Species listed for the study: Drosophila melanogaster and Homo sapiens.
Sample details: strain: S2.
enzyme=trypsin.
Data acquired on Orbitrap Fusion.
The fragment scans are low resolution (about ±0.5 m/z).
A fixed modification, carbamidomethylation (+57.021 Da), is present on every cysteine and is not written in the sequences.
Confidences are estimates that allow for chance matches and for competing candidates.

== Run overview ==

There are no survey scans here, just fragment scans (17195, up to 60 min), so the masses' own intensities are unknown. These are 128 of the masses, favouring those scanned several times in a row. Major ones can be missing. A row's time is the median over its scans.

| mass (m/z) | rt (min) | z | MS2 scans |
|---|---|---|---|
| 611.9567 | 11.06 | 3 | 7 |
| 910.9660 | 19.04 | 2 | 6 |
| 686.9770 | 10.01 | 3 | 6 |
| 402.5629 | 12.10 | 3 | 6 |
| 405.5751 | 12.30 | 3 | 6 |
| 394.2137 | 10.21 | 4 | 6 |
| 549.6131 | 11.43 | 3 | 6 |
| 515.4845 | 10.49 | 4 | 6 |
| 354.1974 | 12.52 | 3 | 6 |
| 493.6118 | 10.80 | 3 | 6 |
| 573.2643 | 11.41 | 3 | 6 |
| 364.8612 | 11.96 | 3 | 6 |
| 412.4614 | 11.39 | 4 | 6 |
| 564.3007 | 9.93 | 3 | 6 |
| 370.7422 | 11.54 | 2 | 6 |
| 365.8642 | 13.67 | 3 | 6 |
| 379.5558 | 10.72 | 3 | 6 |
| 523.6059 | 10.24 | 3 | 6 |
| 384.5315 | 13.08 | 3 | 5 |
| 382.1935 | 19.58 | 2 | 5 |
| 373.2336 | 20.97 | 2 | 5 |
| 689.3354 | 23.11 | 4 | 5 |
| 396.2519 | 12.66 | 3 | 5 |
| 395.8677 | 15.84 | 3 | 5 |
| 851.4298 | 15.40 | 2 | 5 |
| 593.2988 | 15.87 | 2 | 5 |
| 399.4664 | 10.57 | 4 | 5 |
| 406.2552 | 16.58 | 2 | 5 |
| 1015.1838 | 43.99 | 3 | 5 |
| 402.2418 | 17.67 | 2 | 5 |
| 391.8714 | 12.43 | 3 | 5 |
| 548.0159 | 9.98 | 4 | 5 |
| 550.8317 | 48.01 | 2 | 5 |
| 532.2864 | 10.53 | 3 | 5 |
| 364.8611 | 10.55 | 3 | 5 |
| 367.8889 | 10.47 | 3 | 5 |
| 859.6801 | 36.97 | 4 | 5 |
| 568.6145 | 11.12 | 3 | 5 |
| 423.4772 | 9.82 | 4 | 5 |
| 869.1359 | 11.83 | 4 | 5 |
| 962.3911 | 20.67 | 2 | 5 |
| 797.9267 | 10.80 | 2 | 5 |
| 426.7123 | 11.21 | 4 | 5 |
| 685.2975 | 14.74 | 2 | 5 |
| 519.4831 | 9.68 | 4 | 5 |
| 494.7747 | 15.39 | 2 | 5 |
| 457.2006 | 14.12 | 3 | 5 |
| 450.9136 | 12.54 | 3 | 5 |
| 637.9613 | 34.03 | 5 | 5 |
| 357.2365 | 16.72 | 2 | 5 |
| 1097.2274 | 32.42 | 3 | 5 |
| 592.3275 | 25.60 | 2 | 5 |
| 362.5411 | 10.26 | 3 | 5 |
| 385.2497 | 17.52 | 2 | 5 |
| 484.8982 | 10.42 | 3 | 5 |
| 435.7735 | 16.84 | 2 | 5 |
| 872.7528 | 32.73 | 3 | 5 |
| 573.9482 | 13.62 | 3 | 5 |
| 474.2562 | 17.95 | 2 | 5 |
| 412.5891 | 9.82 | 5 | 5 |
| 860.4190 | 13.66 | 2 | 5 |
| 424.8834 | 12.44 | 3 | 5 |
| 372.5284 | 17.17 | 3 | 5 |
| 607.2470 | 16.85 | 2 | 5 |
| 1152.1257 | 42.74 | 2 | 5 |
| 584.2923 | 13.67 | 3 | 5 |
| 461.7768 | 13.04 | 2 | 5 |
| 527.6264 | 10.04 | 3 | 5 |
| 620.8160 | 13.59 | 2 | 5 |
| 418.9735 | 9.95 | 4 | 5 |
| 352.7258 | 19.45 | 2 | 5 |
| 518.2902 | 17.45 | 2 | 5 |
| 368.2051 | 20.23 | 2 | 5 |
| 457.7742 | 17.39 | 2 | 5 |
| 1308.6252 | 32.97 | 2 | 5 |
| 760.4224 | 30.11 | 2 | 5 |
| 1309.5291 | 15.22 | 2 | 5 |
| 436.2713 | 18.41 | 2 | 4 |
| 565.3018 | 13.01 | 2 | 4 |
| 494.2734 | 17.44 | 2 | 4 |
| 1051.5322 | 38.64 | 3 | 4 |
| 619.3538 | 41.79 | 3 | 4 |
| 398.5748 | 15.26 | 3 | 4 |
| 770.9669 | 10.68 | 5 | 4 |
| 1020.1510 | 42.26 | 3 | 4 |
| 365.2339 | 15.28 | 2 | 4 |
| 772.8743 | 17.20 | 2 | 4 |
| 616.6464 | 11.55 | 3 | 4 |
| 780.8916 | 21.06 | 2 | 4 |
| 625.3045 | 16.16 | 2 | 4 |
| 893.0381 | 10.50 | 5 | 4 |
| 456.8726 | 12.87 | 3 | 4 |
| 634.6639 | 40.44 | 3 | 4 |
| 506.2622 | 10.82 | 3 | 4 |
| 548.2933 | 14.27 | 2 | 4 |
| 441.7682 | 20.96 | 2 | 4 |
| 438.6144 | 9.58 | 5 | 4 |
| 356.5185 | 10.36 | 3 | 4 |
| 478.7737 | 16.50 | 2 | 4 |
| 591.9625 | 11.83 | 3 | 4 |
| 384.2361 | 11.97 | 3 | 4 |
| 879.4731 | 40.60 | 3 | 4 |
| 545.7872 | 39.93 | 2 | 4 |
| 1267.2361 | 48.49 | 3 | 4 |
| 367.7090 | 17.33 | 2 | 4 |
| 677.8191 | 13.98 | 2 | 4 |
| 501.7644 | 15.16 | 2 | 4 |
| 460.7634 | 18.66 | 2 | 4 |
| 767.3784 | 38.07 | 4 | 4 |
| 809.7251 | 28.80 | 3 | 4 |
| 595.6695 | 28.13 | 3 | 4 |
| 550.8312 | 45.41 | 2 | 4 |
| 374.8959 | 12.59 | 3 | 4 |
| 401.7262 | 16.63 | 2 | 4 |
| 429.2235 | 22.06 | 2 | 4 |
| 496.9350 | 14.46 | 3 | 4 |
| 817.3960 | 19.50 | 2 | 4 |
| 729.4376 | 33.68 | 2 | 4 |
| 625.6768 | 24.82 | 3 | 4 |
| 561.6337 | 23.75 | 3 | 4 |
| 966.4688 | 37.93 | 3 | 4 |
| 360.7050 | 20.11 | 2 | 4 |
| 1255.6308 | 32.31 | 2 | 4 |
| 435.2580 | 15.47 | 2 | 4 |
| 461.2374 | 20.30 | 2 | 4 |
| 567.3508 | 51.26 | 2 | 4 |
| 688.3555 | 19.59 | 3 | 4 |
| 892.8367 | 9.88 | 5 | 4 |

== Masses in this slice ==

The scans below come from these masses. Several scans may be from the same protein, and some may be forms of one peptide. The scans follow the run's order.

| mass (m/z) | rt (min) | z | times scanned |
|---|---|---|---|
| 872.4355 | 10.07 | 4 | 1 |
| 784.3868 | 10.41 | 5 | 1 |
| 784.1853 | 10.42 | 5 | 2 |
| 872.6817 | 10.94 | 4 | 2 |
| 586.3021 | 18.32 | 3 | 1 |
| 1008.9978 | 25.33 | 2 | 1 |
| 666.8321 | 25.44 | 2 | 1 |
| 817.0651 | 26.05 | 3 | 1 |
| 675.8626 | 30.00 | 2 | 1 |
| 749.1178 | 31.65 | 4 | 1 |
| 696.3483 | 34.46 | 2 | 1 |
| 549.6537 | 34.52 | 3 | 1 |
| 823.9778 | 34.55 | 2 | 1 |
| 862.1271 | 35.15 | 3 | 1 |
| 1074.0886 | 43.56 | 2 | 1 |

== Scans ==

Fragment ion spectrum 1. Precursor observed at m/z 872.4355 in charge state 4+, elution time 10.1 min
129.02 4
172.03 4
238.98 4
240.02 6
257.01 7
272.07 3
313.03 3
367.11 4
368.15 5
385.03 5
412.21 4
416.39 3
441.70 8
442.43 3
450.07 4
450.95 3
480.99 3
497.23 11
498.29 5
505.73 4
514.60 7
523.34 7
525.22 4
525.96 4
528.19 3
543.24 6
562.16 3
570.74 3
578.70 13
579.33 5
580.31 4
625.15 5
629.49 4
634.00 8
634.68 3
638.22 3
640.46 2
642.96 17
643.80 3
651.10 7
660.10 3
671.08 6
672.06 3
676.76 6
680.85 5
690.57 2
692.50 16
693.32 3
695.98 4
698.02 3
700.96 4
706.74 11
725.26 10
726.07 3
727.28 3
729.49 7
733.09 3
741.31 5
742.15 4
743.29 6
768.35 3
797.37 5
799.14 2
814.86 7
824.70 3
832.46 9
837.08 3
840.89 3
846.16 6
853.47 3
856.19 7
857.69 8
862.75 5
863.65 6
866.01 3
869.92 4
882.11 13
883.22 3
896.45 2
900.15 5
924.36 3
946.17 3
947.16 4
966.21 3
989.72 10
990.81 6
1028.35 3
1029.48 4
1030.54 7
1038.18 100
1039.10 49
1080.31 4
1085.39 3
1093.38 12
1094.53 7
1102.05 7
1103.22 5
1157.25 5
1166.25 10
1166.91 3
ID: NGDKQQAGTQQQQPSQVQQQQAAQQQQPKPR - confident
Matched peaks:
b(2)+	172.03
y(4)+	497.23
b(5)+	543.24
b(11)++	578.70
b(12)-H2O++	634.00
b(12)++	642.96
y(18)+++	692.50
b(13)++	706.74
b(7)-NH3+	725.26
b(7)-NH3+ isotope	726.07
y(14)++	832.46
y(15)++	882.11
y(17)++	989.72
y(18)++	1038.18
y(19)-H2O++ or y(19)-NH3++	1093.38
y(20)++	1166.25

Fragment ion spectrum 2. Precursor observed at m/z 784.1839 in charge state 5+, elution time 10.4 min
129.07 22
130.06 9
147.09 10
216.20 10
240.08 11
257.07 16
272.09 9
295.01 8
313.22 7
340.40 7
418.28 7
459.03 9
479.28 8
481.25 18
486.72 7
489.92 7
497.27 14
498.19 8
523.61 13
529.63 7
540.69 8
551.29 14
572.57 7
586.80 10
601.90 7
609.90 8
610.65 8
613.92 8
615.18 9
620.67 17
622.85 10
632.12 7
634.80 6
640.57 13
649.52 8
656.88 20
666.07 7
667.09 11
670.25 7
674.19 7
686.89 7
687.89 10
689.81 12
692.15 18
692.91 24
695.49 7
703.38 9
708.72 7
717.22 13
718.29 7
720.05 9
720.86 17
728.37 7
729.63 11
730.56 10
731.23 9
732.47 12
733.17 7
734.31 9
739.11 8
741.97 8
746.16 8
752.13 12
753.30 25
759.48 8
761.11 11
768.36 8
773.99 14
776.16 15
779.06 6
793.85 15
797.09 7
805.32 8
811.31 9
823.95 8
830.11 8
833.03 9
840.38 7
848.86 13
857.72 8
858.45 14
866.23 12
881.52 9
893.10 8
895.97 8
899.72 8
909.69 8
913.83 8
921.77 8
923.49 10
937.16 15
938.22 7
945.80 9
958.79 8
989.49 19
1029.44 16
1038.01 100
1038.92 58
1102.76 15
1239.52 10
Against scan 1, the neutral mass is about 430.17 Da heavier. Recurring here: scan 1's y(4)+, y(17)++ and y(18)++. Shifted by that mass, divided by the ion's charge: that scan's b(11)++ to 793.85 (b(15)++ here).
ID: DASRN[Deamidated]GDKQQAGTQQQQPSQVQQQQAAQQQQPKPR - probable
Matched peaks:
y(2)+	272.09
y(5)++	313.22
y(4)-H2O+	479.28
y(4)+	497.27
b(10)++	551.29
b(11)++	586.80
b(17)+++ or b(12)++	615.18
b(7)+	717.22
b(7)+ isotope	718.29
y(6)+	753.30
y(13)++	768.36
b(15)++	793.85
y(7)+	881.52
y(17)++	989.49
y(18)++	1038.01

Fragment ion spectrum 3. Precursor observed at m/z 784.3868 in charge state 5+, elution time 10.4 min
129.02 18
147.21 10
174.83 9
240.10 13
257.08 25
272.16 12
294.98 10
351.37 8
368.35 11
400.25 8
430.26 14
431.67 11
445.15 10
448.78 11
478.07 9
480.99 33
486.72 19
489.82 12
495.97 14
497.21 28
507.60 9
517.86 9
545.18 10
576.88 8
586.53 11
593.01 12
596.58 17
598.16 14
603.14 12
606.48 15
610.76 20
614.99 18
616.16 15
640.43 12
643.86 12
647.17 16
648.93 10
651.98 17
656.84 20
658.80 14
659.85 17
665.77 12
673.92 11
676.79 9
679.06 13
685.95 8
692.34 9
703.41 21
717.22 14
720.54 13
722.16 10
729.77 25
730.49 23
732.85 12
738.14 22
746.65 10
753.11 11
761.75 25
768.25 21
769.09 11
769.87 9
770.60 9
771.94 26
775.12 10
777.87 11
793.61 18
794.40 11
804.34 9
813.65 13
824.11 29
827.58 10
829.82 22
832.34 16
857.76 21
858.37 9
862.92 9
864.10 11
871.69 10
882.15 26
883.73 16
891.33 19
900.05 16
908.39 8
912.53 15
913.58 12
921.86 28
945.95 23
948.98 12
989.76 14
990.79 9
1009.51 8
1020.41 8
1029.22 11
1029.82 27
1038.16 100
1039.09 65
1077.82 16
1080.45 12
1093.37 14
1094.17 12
ID: DASRN[Deamidated]GDKQQAGTQQQQPSQVQQQQAAQQQQPKPR as its M+1 isotope - probable
Matched peaks:
y(2)+	272.16
y(3)+	400.25
b(4)+	430.26
y(4)+	497.21
b(5)+	545.18
b(7)+	717.22
y(17)++	989.76
y(8)+	1009.51
y(18)++	1038.16
y(9)+	1080.45

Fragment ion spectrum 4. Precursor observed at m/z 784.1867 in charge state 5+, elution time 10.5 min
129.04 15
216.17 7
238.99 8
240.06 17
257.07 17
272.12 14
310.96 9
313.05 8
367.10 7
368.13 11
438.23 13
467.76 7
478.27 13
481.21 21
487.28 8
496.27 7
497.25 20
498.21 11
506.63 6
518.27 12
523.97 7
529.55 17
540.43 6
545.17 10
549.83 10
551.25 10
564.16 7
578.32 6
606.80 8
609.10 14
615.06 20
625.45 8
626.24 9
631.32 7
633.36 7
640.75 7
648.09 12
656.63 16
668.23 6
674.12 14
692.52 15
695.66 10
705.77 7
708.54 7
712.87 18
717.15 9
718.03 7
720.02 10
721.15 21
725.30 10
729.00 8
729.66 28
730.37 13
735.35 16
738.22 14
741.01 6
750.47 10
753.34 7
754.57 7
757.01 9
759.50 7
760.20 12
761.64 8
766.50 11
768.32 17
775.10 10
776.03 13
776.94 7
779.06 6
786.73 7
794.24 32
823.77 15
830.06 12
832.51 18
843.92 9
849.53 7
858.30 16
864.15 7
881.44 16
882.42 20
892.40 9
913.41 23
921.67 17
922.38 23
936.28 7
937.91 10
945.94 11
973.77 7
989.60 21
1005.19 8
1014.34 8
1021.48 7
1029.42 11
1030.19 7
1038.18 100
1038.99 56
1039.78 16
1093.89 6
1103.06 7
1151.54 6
Same precursor as scan 2 and at about the same time. Recurring here: scan 2's b(10)++, b(15)++, y(2)+, y(4)+, y(6)+, y(7)+, y(17)++ and y(18)++.
ID: DASRN[Deamidated]GDKQQAGTQQQQPSQVQQQQAAQQQQPKPR - probable
Matched peaks:
y(2)+	272.12
b(9)++	487.28
y(4)+	497.25
b(5)+	545.17
b(10)++	551.25
y(5)+	625.45
b(7)+	717.15
y(19)+++ or y(6)-H2O+	735.35
y(6)+	753.34
b(15)++	794.24
y(7)+	881.44
y(17)++	989.60
b(19)++	1014.34
y(18)++	1038.18
y(10)+	1151.54

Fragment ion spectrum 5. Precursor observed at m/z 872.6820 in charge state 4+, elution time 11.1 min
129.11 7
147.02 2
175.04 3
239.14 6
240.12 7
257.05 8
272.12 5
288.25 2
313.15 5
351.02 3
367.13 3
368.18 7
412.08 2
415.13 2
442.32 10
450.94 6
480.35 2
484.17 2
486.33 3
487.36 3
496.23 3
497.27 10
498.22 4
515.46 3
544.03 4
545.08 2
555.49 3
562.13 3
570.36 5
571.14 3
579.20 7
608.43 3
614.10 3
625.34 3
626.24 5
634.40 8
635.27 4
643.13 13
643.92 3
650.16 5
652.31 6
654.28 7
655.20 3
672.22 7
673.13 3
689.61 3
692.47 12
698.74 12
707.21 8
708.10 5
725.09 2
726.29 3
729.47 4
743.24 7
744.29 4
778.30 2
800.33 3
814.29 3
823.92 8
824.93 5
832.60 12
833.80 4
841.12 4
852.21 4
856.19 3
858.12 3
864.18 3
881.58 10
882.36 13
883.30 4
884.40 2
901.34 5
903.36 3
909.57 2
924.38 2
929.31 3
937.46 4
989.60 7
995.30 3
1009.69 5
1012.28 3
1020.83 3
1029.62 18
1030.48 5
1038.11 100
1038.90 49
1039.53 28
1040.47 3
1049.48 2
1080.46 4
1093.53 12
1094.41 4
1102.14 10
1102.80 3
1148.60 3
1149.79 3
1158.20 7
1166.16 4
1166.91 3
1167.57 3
Against scan 1, this peptide measures about 0.99 Da heavier. The peaks in common include scan 1's b(12)++, b(13)++, y(4)+, y(14)++, y(15)++, y(18)++ and y(18)+++.
ID: N[Deamidated]GDKQQAGTQQQQPSQVQQQQAAQQQQPKPR - probable or NGDKQ[Deamidated]QAGTQQQQPSQVQQQQAAQQQQPKPR - unlikely
Matched peaks (top candidate):
y(1)+	175.04
y(2)+	272.12
b(9)-H2O++	442.32
y(4)+	497.27
y(4)+ isotope	498.22
y(5)+	625.34
b(12)-H2O++	634.40
b(12)++	643.13
b(6)+	672.22
b(6)+ isotope	673.13
y(18)+++	692.47
b(13)++	707.21
b(7)+	743.24
b(7)+ isotope	744.29
b(8)+	800.33
y(14)++	832.60
y(7)+	881.58
y(15)++	882.36
b(9)+	901.34
y(18)++	1038.11
y(9)+	1080.46
y(19)-NH3++ or y(19)-H2O++	1093.53
y(19)++	1102.14

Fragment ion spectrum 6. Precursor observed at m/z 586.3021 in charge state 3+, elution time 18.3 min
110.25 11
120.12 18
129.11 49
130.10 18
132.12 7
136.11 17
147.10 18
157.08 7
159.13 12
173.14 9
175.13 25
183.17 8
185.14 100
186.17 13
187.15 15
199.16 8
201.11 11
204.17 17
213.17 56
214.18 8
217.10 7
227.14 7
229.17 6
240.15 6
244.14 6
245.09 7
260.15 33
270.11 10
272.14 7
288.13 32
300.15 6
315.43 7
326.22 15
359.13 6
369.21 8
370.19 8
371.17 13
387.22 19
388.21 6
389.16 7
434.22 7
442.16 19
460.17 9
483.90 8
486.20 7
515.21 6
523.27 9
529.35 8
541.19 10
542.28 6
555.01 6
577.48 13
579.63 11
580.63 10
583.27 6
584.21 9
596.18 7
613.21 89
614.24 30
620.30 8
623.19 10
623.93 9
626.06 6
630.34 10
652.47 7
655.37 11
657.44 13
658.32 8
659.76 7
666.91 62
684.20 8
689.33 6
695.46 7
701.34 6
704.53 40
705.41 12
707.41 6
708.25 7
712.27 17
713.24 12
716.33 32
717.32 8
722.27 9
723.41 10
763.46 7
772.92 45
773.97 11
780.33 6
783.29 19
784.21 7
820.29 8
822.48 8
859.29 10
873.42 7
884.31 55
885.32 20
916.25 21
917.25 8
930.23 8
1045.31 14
ID: IVLVSSLEGHCQTEGK - confident
Matched peaks:
y(1)-H2O+	129.11
y(1)+	147.10
a(2)+	185.14
y(2)-NH3+	187.15
y(2)+	204.17
b(2)+	213.17
b(3)+	326.22
y(4)+	434.22
y(9)++	523.27
y(11)++	623.19
y(12)++	666.91
y(13)++	716.33
y(6)+	722.27
y(14)++	772.92
y(15)++	822.48
y(7)+	859.29
y(8)+	916.25
y(8)+ isotope	917.25
y(9)+	1045.31

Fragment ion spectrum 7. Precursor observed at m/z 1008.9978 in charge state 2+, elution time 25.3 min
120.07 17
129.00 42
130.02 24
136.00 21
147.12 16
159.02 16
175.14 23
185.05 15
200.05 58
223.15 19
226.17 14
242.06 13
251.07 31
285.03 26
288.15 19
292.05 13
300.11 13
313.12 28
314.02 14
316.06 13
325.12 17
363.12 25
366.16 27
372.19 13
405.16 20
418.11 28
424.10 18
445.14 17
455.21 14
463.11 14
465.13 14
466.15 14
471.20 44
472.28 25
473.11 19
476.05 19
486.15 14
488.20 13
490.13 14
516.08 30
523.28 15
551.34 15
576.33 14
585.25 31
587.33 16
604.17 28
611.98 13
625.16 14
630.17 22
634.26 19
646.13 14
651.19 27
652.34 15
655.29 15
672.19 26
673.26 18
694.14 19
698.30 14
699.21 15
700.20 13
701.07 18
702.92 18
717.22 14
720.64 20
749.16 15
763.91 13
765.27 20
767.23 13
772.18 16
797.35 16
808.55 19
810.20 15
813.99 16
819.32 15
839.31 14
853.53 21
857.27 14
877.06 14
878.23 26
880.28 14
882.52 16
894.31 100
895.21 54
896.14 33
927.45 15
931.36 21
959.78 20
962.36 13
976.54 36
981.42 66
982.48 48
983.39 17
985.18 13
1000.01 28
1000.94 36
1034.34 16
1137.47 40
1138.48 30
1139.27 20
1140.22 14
ID: HLDVADNPNLGQLPDGWR - confident
Matched peaks:
W immonium	159.02
y(1)+	175.14
a(2)+	223.15
b(2)+	251.07
b(3)+	366.16
y(3)+	418.11
b(4)+	465.13
y(5)+	630.17
b(6)+	651.19
b(6)+ isotope	652.34
b(7)+	765.27
b(9)+	976.54
precursor-H2O++	1000.01
precursor-NH3++	1000.94

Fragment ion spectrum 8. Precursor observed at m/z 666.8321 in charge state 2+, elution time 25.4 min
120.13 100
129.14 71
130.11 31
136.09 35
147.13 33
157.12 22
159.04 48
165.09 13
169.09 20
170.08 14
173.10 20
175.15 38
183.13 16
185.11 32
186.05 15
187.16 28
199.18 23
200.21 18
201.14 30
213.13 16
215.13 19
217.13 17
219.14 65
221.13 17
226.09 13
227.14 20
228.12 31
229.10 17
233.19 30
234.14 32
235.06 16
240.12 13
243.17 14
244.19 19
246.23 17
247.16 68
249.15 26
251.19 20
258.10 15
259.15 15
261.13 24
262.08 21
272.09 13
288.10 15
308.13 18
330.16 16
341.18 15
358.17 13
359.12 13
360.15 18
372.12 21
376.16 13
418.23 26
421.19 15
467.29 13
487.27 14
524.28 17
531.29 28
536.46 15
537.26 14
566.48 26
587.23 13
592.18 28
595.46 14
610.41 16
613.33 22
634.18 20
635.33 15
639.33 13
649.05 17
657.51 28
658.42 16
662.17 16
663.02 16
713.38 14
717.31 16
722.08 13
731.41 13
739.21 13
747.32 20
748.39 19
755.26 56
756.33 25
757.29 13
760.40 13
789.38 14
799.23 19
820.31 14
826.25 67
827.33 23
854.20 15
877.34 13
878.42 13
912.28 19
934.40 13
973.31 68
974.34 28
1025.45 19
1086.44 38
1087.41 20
ID: VFLFAYSENSR - confident
Matched peaks:
F immonium	120.13
Y immonium	136.09
y(1)+	175.15
a(2)+	219.14
b(2)+	247.16
y(2)+	262.08
b(3)+	360.15
y(3)+	376.16
y(5)+	592.18
y(6)+	755.26
y(6)+ isotope	756.33
y(7)+	826.25
y(7)+ isotope	827.33
y(8)+	973.31
y(8)+ isotope	974.34
y(9)+	1086.44
y(9)+ isotope	1087.41

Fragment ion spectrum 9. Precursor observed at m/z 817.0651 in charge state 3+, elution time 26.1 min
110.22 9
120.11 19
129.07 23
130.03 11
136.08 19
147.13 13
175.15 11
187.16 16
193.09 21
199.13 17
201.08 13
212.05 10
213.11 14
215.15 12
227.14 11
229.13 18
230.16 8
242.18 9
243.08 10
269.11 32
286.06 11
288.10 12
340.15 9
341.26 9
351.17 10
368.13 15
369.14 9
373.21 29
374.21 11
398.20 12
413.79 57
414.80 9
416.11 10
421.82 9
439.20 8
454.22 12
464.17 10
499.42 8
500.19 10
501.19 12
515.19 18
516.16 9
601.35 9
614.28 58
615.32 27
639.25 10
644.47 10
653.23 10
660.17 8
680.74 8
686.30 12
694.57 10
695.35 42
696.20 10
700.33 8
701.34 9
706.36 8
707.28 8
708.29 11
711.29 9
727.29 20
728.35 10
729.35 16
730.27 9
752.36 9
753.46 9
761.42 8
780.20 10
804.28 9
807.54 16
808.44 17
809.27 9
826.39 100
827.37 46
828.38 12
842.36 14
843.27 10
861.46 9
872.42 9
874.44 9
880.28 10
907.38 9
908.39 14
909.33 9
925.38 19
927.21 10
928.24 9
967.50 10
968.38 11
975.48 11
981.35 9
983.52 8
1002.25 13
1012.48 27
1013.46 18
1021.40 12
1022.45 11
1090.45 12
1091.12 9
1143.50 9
ID: HMFVVLDCSESMSVPDLKPTR as its M+1 isotope - confident
Matched peaks:
F immonium	120.11
y(1)+	175.15
b(2)+	269.11
y(3)+	373.21
y(7)++	413.79
b(3)+	416.11
b(7)++	421.82
y(4)+	501.19
b(4)+	515.19
y(5)+ or b(5)+	614.28
b(11)++	653.23
b(6)+	727.29
b(6)+ isotope	728.35
y(6)+	729.35
y(6)+ isotope	730.27
y(7)-H2O+	808.44
y(7)-H2O+ isotope	809.27
y(7)+	826.39
y(7)+ isotope	827.37
b(7)+	842.36
y(15)++	861.46
y(8)+	925.38
y(17)++	967.50
y(9)+	1012.48
y(9)+ isotope	1013.46
y(19)++	1090.45
y(10)+	1143.50

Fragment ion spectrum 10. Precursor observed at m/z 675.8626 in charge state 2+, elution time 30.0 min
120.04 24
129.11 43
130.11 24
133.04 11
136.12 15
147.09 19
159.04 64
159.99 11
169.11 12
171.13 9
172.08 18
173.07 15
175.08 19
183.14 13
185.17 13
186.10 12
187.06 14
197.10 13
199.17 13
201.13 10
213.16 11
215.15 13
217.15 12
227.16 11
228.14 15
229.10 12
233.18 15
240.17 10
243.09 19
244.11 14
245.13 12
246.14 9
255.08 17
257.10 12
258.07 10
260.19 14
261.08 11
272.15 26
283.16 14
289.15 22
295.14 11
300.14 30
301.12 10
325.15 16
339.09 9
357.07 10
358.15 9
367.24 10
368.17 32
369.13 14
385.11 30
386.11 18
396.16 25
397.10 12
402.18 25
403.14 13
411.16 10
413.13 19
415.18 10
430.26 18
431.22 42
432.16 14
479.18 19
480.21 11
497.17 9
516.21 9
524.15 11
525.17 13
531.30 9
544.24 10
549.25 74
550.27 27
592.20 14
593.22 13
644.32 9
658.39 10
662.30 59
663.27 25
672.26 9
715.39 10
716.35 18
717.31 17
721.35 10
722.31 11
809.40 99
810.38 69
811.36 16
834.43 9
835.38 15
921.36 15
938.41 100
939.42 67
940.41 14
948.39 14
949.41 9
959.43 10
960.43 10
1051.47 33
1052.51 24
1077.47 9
ID: GAGNLEFIFLNR - confident
Matched peaks:
F immonium	120.04
b(2)+	129.11
y(1)+	175.08
y(2)+	289.15
b(4)+	300.14
b(5)-NH3+	396.16
y(3)+	402.18
b(5)+	413.13
b(6)-H2O+	524.15
b(6)-NH3+	525.17
y(4)-H2O+	531.30
y(4)+	549.25
y(4)+ isotope	550.27
y(5)-H2O+	644.32
y(5)+	662.30
y(5)+ isotope	663.27
b(7)-NH3+	672.26
y(6)+	809.40
y(7)+	938.41
y(7)+ isotope	939.42
y(8)+	1051.47
y(8)+ isotope	1052.51

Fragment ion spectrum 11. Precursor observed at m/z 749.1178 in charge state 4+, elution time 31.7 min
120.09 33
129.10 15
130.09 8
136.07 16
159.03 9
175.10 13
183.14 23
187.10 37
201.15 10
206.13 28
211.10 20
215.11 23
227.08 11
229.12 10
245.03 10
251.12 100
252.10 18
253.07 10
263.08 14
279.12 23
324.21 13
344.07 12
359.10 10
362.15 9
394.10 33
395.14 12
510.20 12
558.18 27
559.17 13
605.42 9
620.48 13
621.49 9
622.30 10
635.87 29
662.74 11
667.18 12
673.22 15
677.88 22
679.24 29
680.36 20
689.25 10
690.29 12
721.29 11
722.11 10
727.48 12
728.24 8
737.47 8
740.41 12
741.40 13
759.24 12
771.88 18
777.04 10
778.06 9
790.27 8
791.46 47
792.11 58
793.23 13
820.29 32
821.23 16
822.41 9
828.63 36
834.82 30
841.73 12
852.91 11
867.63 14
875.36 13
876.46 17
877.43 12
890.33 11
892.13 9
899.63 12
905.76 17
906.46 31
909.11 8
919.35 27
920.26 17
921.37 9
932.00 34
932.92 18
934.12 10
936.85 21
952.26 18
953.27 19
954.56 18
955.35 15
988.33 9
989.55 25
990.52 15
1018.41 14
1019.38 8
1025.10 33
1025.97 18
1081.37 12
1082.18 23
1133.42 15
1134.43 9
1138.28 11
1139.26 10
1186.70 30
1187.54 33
ID: MFDVEPIIADHKDVIHDVVFDYYGR - confident
Matched peaks:
F immonium	120.09
Y immonium	136.07
y(1)+	175.10
a(2)+	251.12
b(2)+	279.12
b(3)+	394.10
y(3)+	395.14
y(4)+	558.18
y(4)+ isotope	559.17
y(10)++	635.87
y(5)+	673.22
y(20)+++	791.46
y(6)+	820.29
y(6)+ isotope	821.23
y(7)+	919.35
y(7)+ isotope	920.26
y(15)++	932.00
y(16)++	989.55
y(8)+	1018.41
y(8)+ isotope	1019.38
y(17)++	1025.10
y(9)+	1133.42
y(9)+ isotope	1134.43
y(19)++	1138.28
y(20)++	1186.70

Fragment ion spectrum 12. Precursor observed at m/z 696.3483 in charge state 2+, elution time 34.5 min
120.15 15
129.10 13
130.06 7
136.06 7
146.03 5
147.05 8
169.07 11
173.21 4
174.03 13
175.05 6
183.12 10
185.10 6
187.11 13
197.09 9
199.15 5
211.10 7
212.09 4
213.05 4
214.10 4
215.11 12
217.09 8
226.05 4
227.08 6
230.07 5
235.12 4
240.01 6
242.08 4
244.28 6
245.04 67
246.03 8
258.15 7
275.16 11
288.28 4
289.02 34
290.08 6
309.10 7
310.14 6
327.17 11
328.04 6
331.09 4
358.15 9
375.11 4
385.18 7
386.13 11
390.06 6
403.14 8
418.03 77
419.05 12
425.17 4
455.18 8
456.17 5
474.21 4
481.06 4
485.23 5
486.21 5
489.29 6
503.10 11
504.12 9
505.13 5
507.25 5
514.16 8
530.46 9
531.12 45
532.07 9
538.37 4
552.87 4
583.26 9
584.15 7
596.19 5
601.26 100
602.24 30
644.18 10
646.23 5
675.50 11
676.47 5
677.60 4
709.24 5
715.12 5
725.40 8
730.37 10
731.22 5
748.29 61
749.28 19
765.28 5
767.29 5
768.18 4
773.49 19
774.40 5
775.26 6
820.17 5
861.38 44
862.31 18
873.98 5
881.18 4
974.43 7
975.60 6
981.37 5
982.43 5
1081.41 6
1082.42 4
ID: [Acetyl]-MDEILFPTQQK - confident
Matched peaks:
F immonium	120.15
y(1)-H2O+	129.10
a(1)+	146.03
y(1)+	147.05
b(1)+	174.03
y(2)-NH3+	258.15
y(2)+	275.16
b(2)+	289.02
y(3)-H2O+	385.18
y(3)-NH3+	386.13
a(3)+	390.06
y(3)+	403.14
b(3)+	418.03
b(3)+ isotope	419.05
a(4)+	503.10
b(4)-NH3+	514.16
b(4)+	531.12
b(4)+ isotope	532.07
y(5)-H2O+	583.26
y(5)+	601.26
y(5)+ isotope	602.24
b(5)+	644.18
y(6)-H2O+	730.37
y(6)+	748.29
y(6)+ isotope	749.28
y(7)+	861.38
y(7)+ isotope	862.31
y(8)+	974.43

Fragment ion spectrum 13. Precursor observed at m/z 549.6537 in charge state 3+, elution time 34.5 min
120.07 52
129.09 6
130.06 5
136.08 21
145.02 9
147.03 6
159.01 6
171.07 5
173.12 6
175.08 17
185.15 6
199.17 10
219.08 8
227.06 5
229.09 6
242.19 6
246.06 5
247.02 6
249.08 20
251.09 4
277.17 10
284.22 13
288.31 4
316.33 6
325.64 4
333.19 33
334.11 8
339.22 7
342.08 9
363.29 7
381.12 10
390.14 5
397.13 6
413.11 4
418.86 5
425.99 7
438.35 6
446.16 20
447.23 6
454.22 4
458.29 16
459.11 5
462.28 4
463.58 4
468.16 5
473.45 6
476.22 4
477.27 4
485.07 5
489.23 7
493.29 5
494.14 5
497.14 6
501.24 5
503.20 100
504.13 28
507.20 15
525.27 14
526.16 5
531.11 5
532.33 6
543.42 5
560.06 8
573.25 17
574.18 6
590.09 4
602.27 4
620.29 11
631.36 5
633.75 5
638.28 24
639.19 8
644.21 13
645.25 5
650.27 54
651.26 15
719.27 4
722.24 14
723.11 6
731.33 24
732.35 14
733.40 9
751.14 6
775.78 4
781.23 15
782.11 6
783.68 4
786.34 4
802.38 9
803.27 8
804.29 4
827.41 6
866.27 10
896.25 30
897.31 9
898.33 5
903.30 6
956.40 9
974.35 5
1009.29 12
ID: YLGLLLATASADGIIR - confident
Matched peaks:
Y immonium	136.08
y(1)+	175.08
a(2)+	249.08
b(2)+	277.17
y(4)+	458.29
y(4)+ isotope	459.11
y(5)+	573.25
y(5)+ isotope	574.18
y(6)+	644.21
y(6)+ isotope	645.25
y(7)+	731.33
y(7)+ isotope	732.35
y(8)+	802.38

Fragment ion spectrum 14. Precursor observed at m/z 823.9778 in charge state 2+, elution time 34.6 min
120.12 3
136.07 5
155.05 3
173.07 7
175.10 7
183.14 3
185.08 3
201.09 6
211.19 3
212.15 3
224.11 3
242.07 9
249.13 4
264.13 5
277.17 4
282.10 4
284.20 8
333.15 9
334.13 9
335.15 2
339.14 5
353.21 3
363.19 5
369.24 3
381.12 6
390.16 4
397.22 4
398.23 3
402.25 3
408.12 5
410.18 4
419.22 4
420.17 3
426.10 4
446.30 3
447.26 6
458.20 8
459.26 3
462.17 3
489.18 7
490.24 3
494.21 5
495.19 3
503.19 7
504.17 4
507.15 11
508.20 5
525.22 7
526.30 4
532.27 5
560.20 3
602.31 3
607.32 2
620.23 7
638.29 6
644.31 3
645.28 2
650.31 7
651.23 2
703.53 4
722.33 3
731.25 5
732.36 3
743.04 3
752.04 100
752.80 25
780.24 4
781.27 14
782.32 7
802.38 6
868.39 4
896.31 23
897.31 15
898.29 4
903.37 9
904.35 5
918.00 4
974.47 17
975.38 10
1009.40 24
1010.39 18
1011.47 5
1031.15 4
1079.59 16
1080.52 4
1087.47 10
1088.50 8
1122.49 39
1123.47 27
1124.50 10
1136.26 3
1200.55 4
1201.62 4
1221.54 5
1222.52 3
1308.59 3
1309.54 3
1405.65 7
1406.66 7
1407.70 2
Same neutral mass as scan 13, at another charge and at about the same time. Recurring here: that scan's b(2)+, y(1)+, y(4)+, y(6)+, y(7)+ and y(8)+.
ID: YLGLLLATASADGIIR - probable
Matched peaks:
y(1)+	175.10
a(2)+	249.13
b(2)+	277.17
b(3)+	334.13
a(4)+	419.22
b(4)+	447.26
y(4)+	458.20
y(4)+ isotope	459.26
a(5)+	532.27
b(5)+	560.20
y(6)+	644.31
y(7)+	731.25
y(7)+ isotope	732.36
y(8)+	802.38
y(9)+	903.37
y(9)+ isotope	904.35
y(10)+	974.47
y(10)+ isotope	975.38
y(11)+	1087.47
y(11)+ isotope	1088.50
y(12)+	1200.55

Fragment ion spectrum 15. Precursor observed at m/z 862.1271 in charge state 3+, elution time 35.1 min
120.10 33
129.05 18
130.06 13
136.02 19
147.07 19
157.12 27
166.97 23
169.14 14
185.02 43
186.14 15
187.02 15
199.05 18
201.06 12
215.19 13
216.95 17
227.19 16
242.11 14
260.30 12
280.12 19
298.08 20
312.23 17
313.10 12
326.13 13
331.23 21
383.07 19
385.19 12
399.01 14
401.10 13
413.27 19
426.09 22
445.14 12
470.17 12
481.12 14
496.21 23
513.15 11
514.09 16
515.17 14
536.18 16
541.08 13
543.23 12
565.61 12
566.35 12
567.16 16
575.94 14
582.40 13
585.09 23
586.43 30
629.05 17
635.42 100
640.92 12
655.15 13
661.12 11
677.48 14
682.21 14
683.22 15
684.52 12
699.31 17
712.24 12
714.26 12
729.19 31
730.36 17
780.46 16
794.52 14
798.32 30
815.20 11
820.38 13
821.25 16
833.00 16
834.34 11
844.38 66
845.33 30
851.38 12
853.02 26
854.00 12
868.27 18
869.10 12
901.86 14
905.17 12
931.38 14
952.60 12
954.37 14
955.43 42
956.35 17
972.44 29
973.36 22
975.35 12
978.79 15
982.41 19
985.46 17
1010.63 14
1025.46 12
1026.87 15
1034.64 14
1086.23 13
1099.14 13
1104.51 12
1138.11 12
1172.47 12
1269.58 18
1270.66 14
ID: ALESLANVSLTSEPSLQN[Deamidated]GLDLALK - likely
Matched peaks:
y(1)-H2O+	129.05
y(1)+	147.07
b(2)+	185.02
y(2)-H2O+	242.11
y(3)+	331.23
b(4)-H2O+	383.07
b(4)+	401.10
b(5)-H2O+	496.21
y(12)++	635.42
b(7)-NH3+	682.21
b(7)+	699.31
y(7)+	729.19
y(7)+ isotope	730.36
b(8)+	798.32
y(8)+	844.38
y(8)+ isotope	845.33
y(9)-NH3+	955.43
y(9)-NH3+ isotope	956.35
y(9)+	972.44
y(9)+ isotope	973.36
y(11)+	1172.47
y(12)+	1269.58
y(12)+ isotope	1270.66

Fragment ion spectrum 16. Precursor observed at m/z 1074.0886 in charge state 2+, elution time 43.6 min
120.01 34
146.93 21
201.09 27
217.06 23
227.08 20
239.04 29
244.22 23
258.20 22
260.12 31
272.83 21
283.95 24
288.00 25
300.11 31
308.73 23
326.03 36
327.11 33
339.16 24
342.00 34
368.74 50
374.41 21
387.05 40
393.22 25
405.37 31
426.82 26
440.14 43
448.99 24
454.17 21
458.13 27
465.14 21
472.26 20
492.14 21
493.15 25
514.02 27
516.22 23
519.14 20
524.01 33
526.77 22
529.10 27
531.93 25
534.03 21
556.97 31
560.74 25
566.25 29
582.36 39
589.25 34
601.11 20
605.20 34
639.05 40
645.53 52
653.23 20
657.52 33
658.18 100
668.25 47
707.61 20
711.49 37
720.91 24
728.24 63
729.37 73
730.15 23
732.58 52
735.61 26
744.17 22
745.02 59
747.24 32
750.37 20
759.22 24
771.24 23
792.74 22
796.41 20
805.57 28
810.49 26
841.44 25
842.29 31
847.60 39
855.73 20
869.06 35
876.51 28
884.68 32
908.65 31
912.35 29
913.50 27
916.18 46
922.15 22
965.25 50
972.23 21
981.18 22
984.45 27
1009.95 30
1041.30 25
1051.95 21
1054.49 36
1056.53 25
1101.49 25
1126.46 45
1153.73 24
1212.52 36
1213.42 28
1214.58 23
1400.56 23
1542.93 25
ID: SLADAFAASTSAAAAIAGLINLK - confident
Matched peaks:
F immonium	120.01
y(1)+	146.93
b(2)+	201.09
a(3)+	244.22
y(2)+	260.12
b(4)+	387.05
b(5)-H2O+	440.14
b(5)+	458.13
y(5)-H2O+	582.36
b(6)+	605.20
y(14)++ or y(6)+	657.52
b(7)-H2O+	658.18
y(7)+	728.24
b(8)+	747.24
y(8)+	841.44
y(9)+	912.35
y(11)+	1054.49
y(13)+	1212.52
y(13)+ isotope	1213.42
y(15)+	1400.56
y(17)+	1542.93

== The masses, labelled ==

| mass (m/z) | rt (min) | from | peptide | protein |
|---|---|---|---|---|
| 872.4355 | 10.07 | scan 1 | NGDKQQAGTQQQQPSQVQQQQAAQQQQPKPR | Fmr1 |
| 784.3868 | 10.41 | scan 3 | DASRN[Deamidated]GDKQQAGTQQQQPSQVQQQQAAQQQQPKPR as its M+1 isotope | Fmr1 |
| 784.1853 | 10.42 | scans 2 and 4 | DASRN[Deamidated]GDKQQAGTQQQQPSQVQQQQAAQQQQPKPR | Fmr1 |
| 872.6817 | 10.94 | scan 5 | N[Deamidated]GDKQQAGTQQQQPSQVQQQQAAQQQQPKPR (site uncertain) | Fmr1 |
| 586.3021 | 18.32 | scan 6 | IVLVSSLEGHCQTEGK | cDIP |
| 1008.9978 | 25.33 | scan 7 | HLDVADNPNLGQLPDGWR | cDIP |
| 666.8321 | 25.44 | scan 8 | VFLFAYSENSR | Nup44A |
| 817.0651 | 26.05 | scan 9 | HMFVVLDCSESMSVPDLKPTR as its M+1 isotope | Ssl1 |
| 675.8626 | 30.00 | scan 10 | GAGNLEFIFLNR | cDIP |
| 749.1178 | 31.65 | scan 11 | MFDVEPIIADHKDVIHDVVFDYYGR | Nup44A |
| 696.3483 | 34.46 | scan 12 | [Acetyl]-MDEILFPTQQK | Taf11 |
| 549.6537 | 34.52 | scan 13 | YLGLLLATASADGIIR | Nup44A |
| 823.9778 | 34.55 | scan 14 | YLGLLLATASADGIIR | Nup44A |
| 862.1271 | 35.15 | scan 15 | ALESLANVSLTSEPSLQN[Deamidated]GLDLALK (uncertain) | Ssl1, if the peptide is right |
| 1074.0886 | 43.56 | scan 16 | SLADAFAASTSAAAAIAGLINLK | MED1 |

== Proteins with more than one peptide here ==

- Scans 1, 2, 3, 4 and 5: 2 peptides of Fragile X messenger ribonucleoprotein 1 homolog (Fmr1, Q9NFU0). These scans cover residues 617-651 of its 684 residues.
- Scans 6, 7 and 10: 3 peptides of Common Dpr-interacting protein (cDIP, Q9VDD5). These scans cover residues 39-54, 163-174 and 350-367 of its 554 residues.
- Scans 8, 11, 13 and 14: 3 peptides of Nucleoporin seh1 (Nup44A, Q7K2X8). These scans cover residues 1-25, 126-141 and 196-206 of its 354 residues.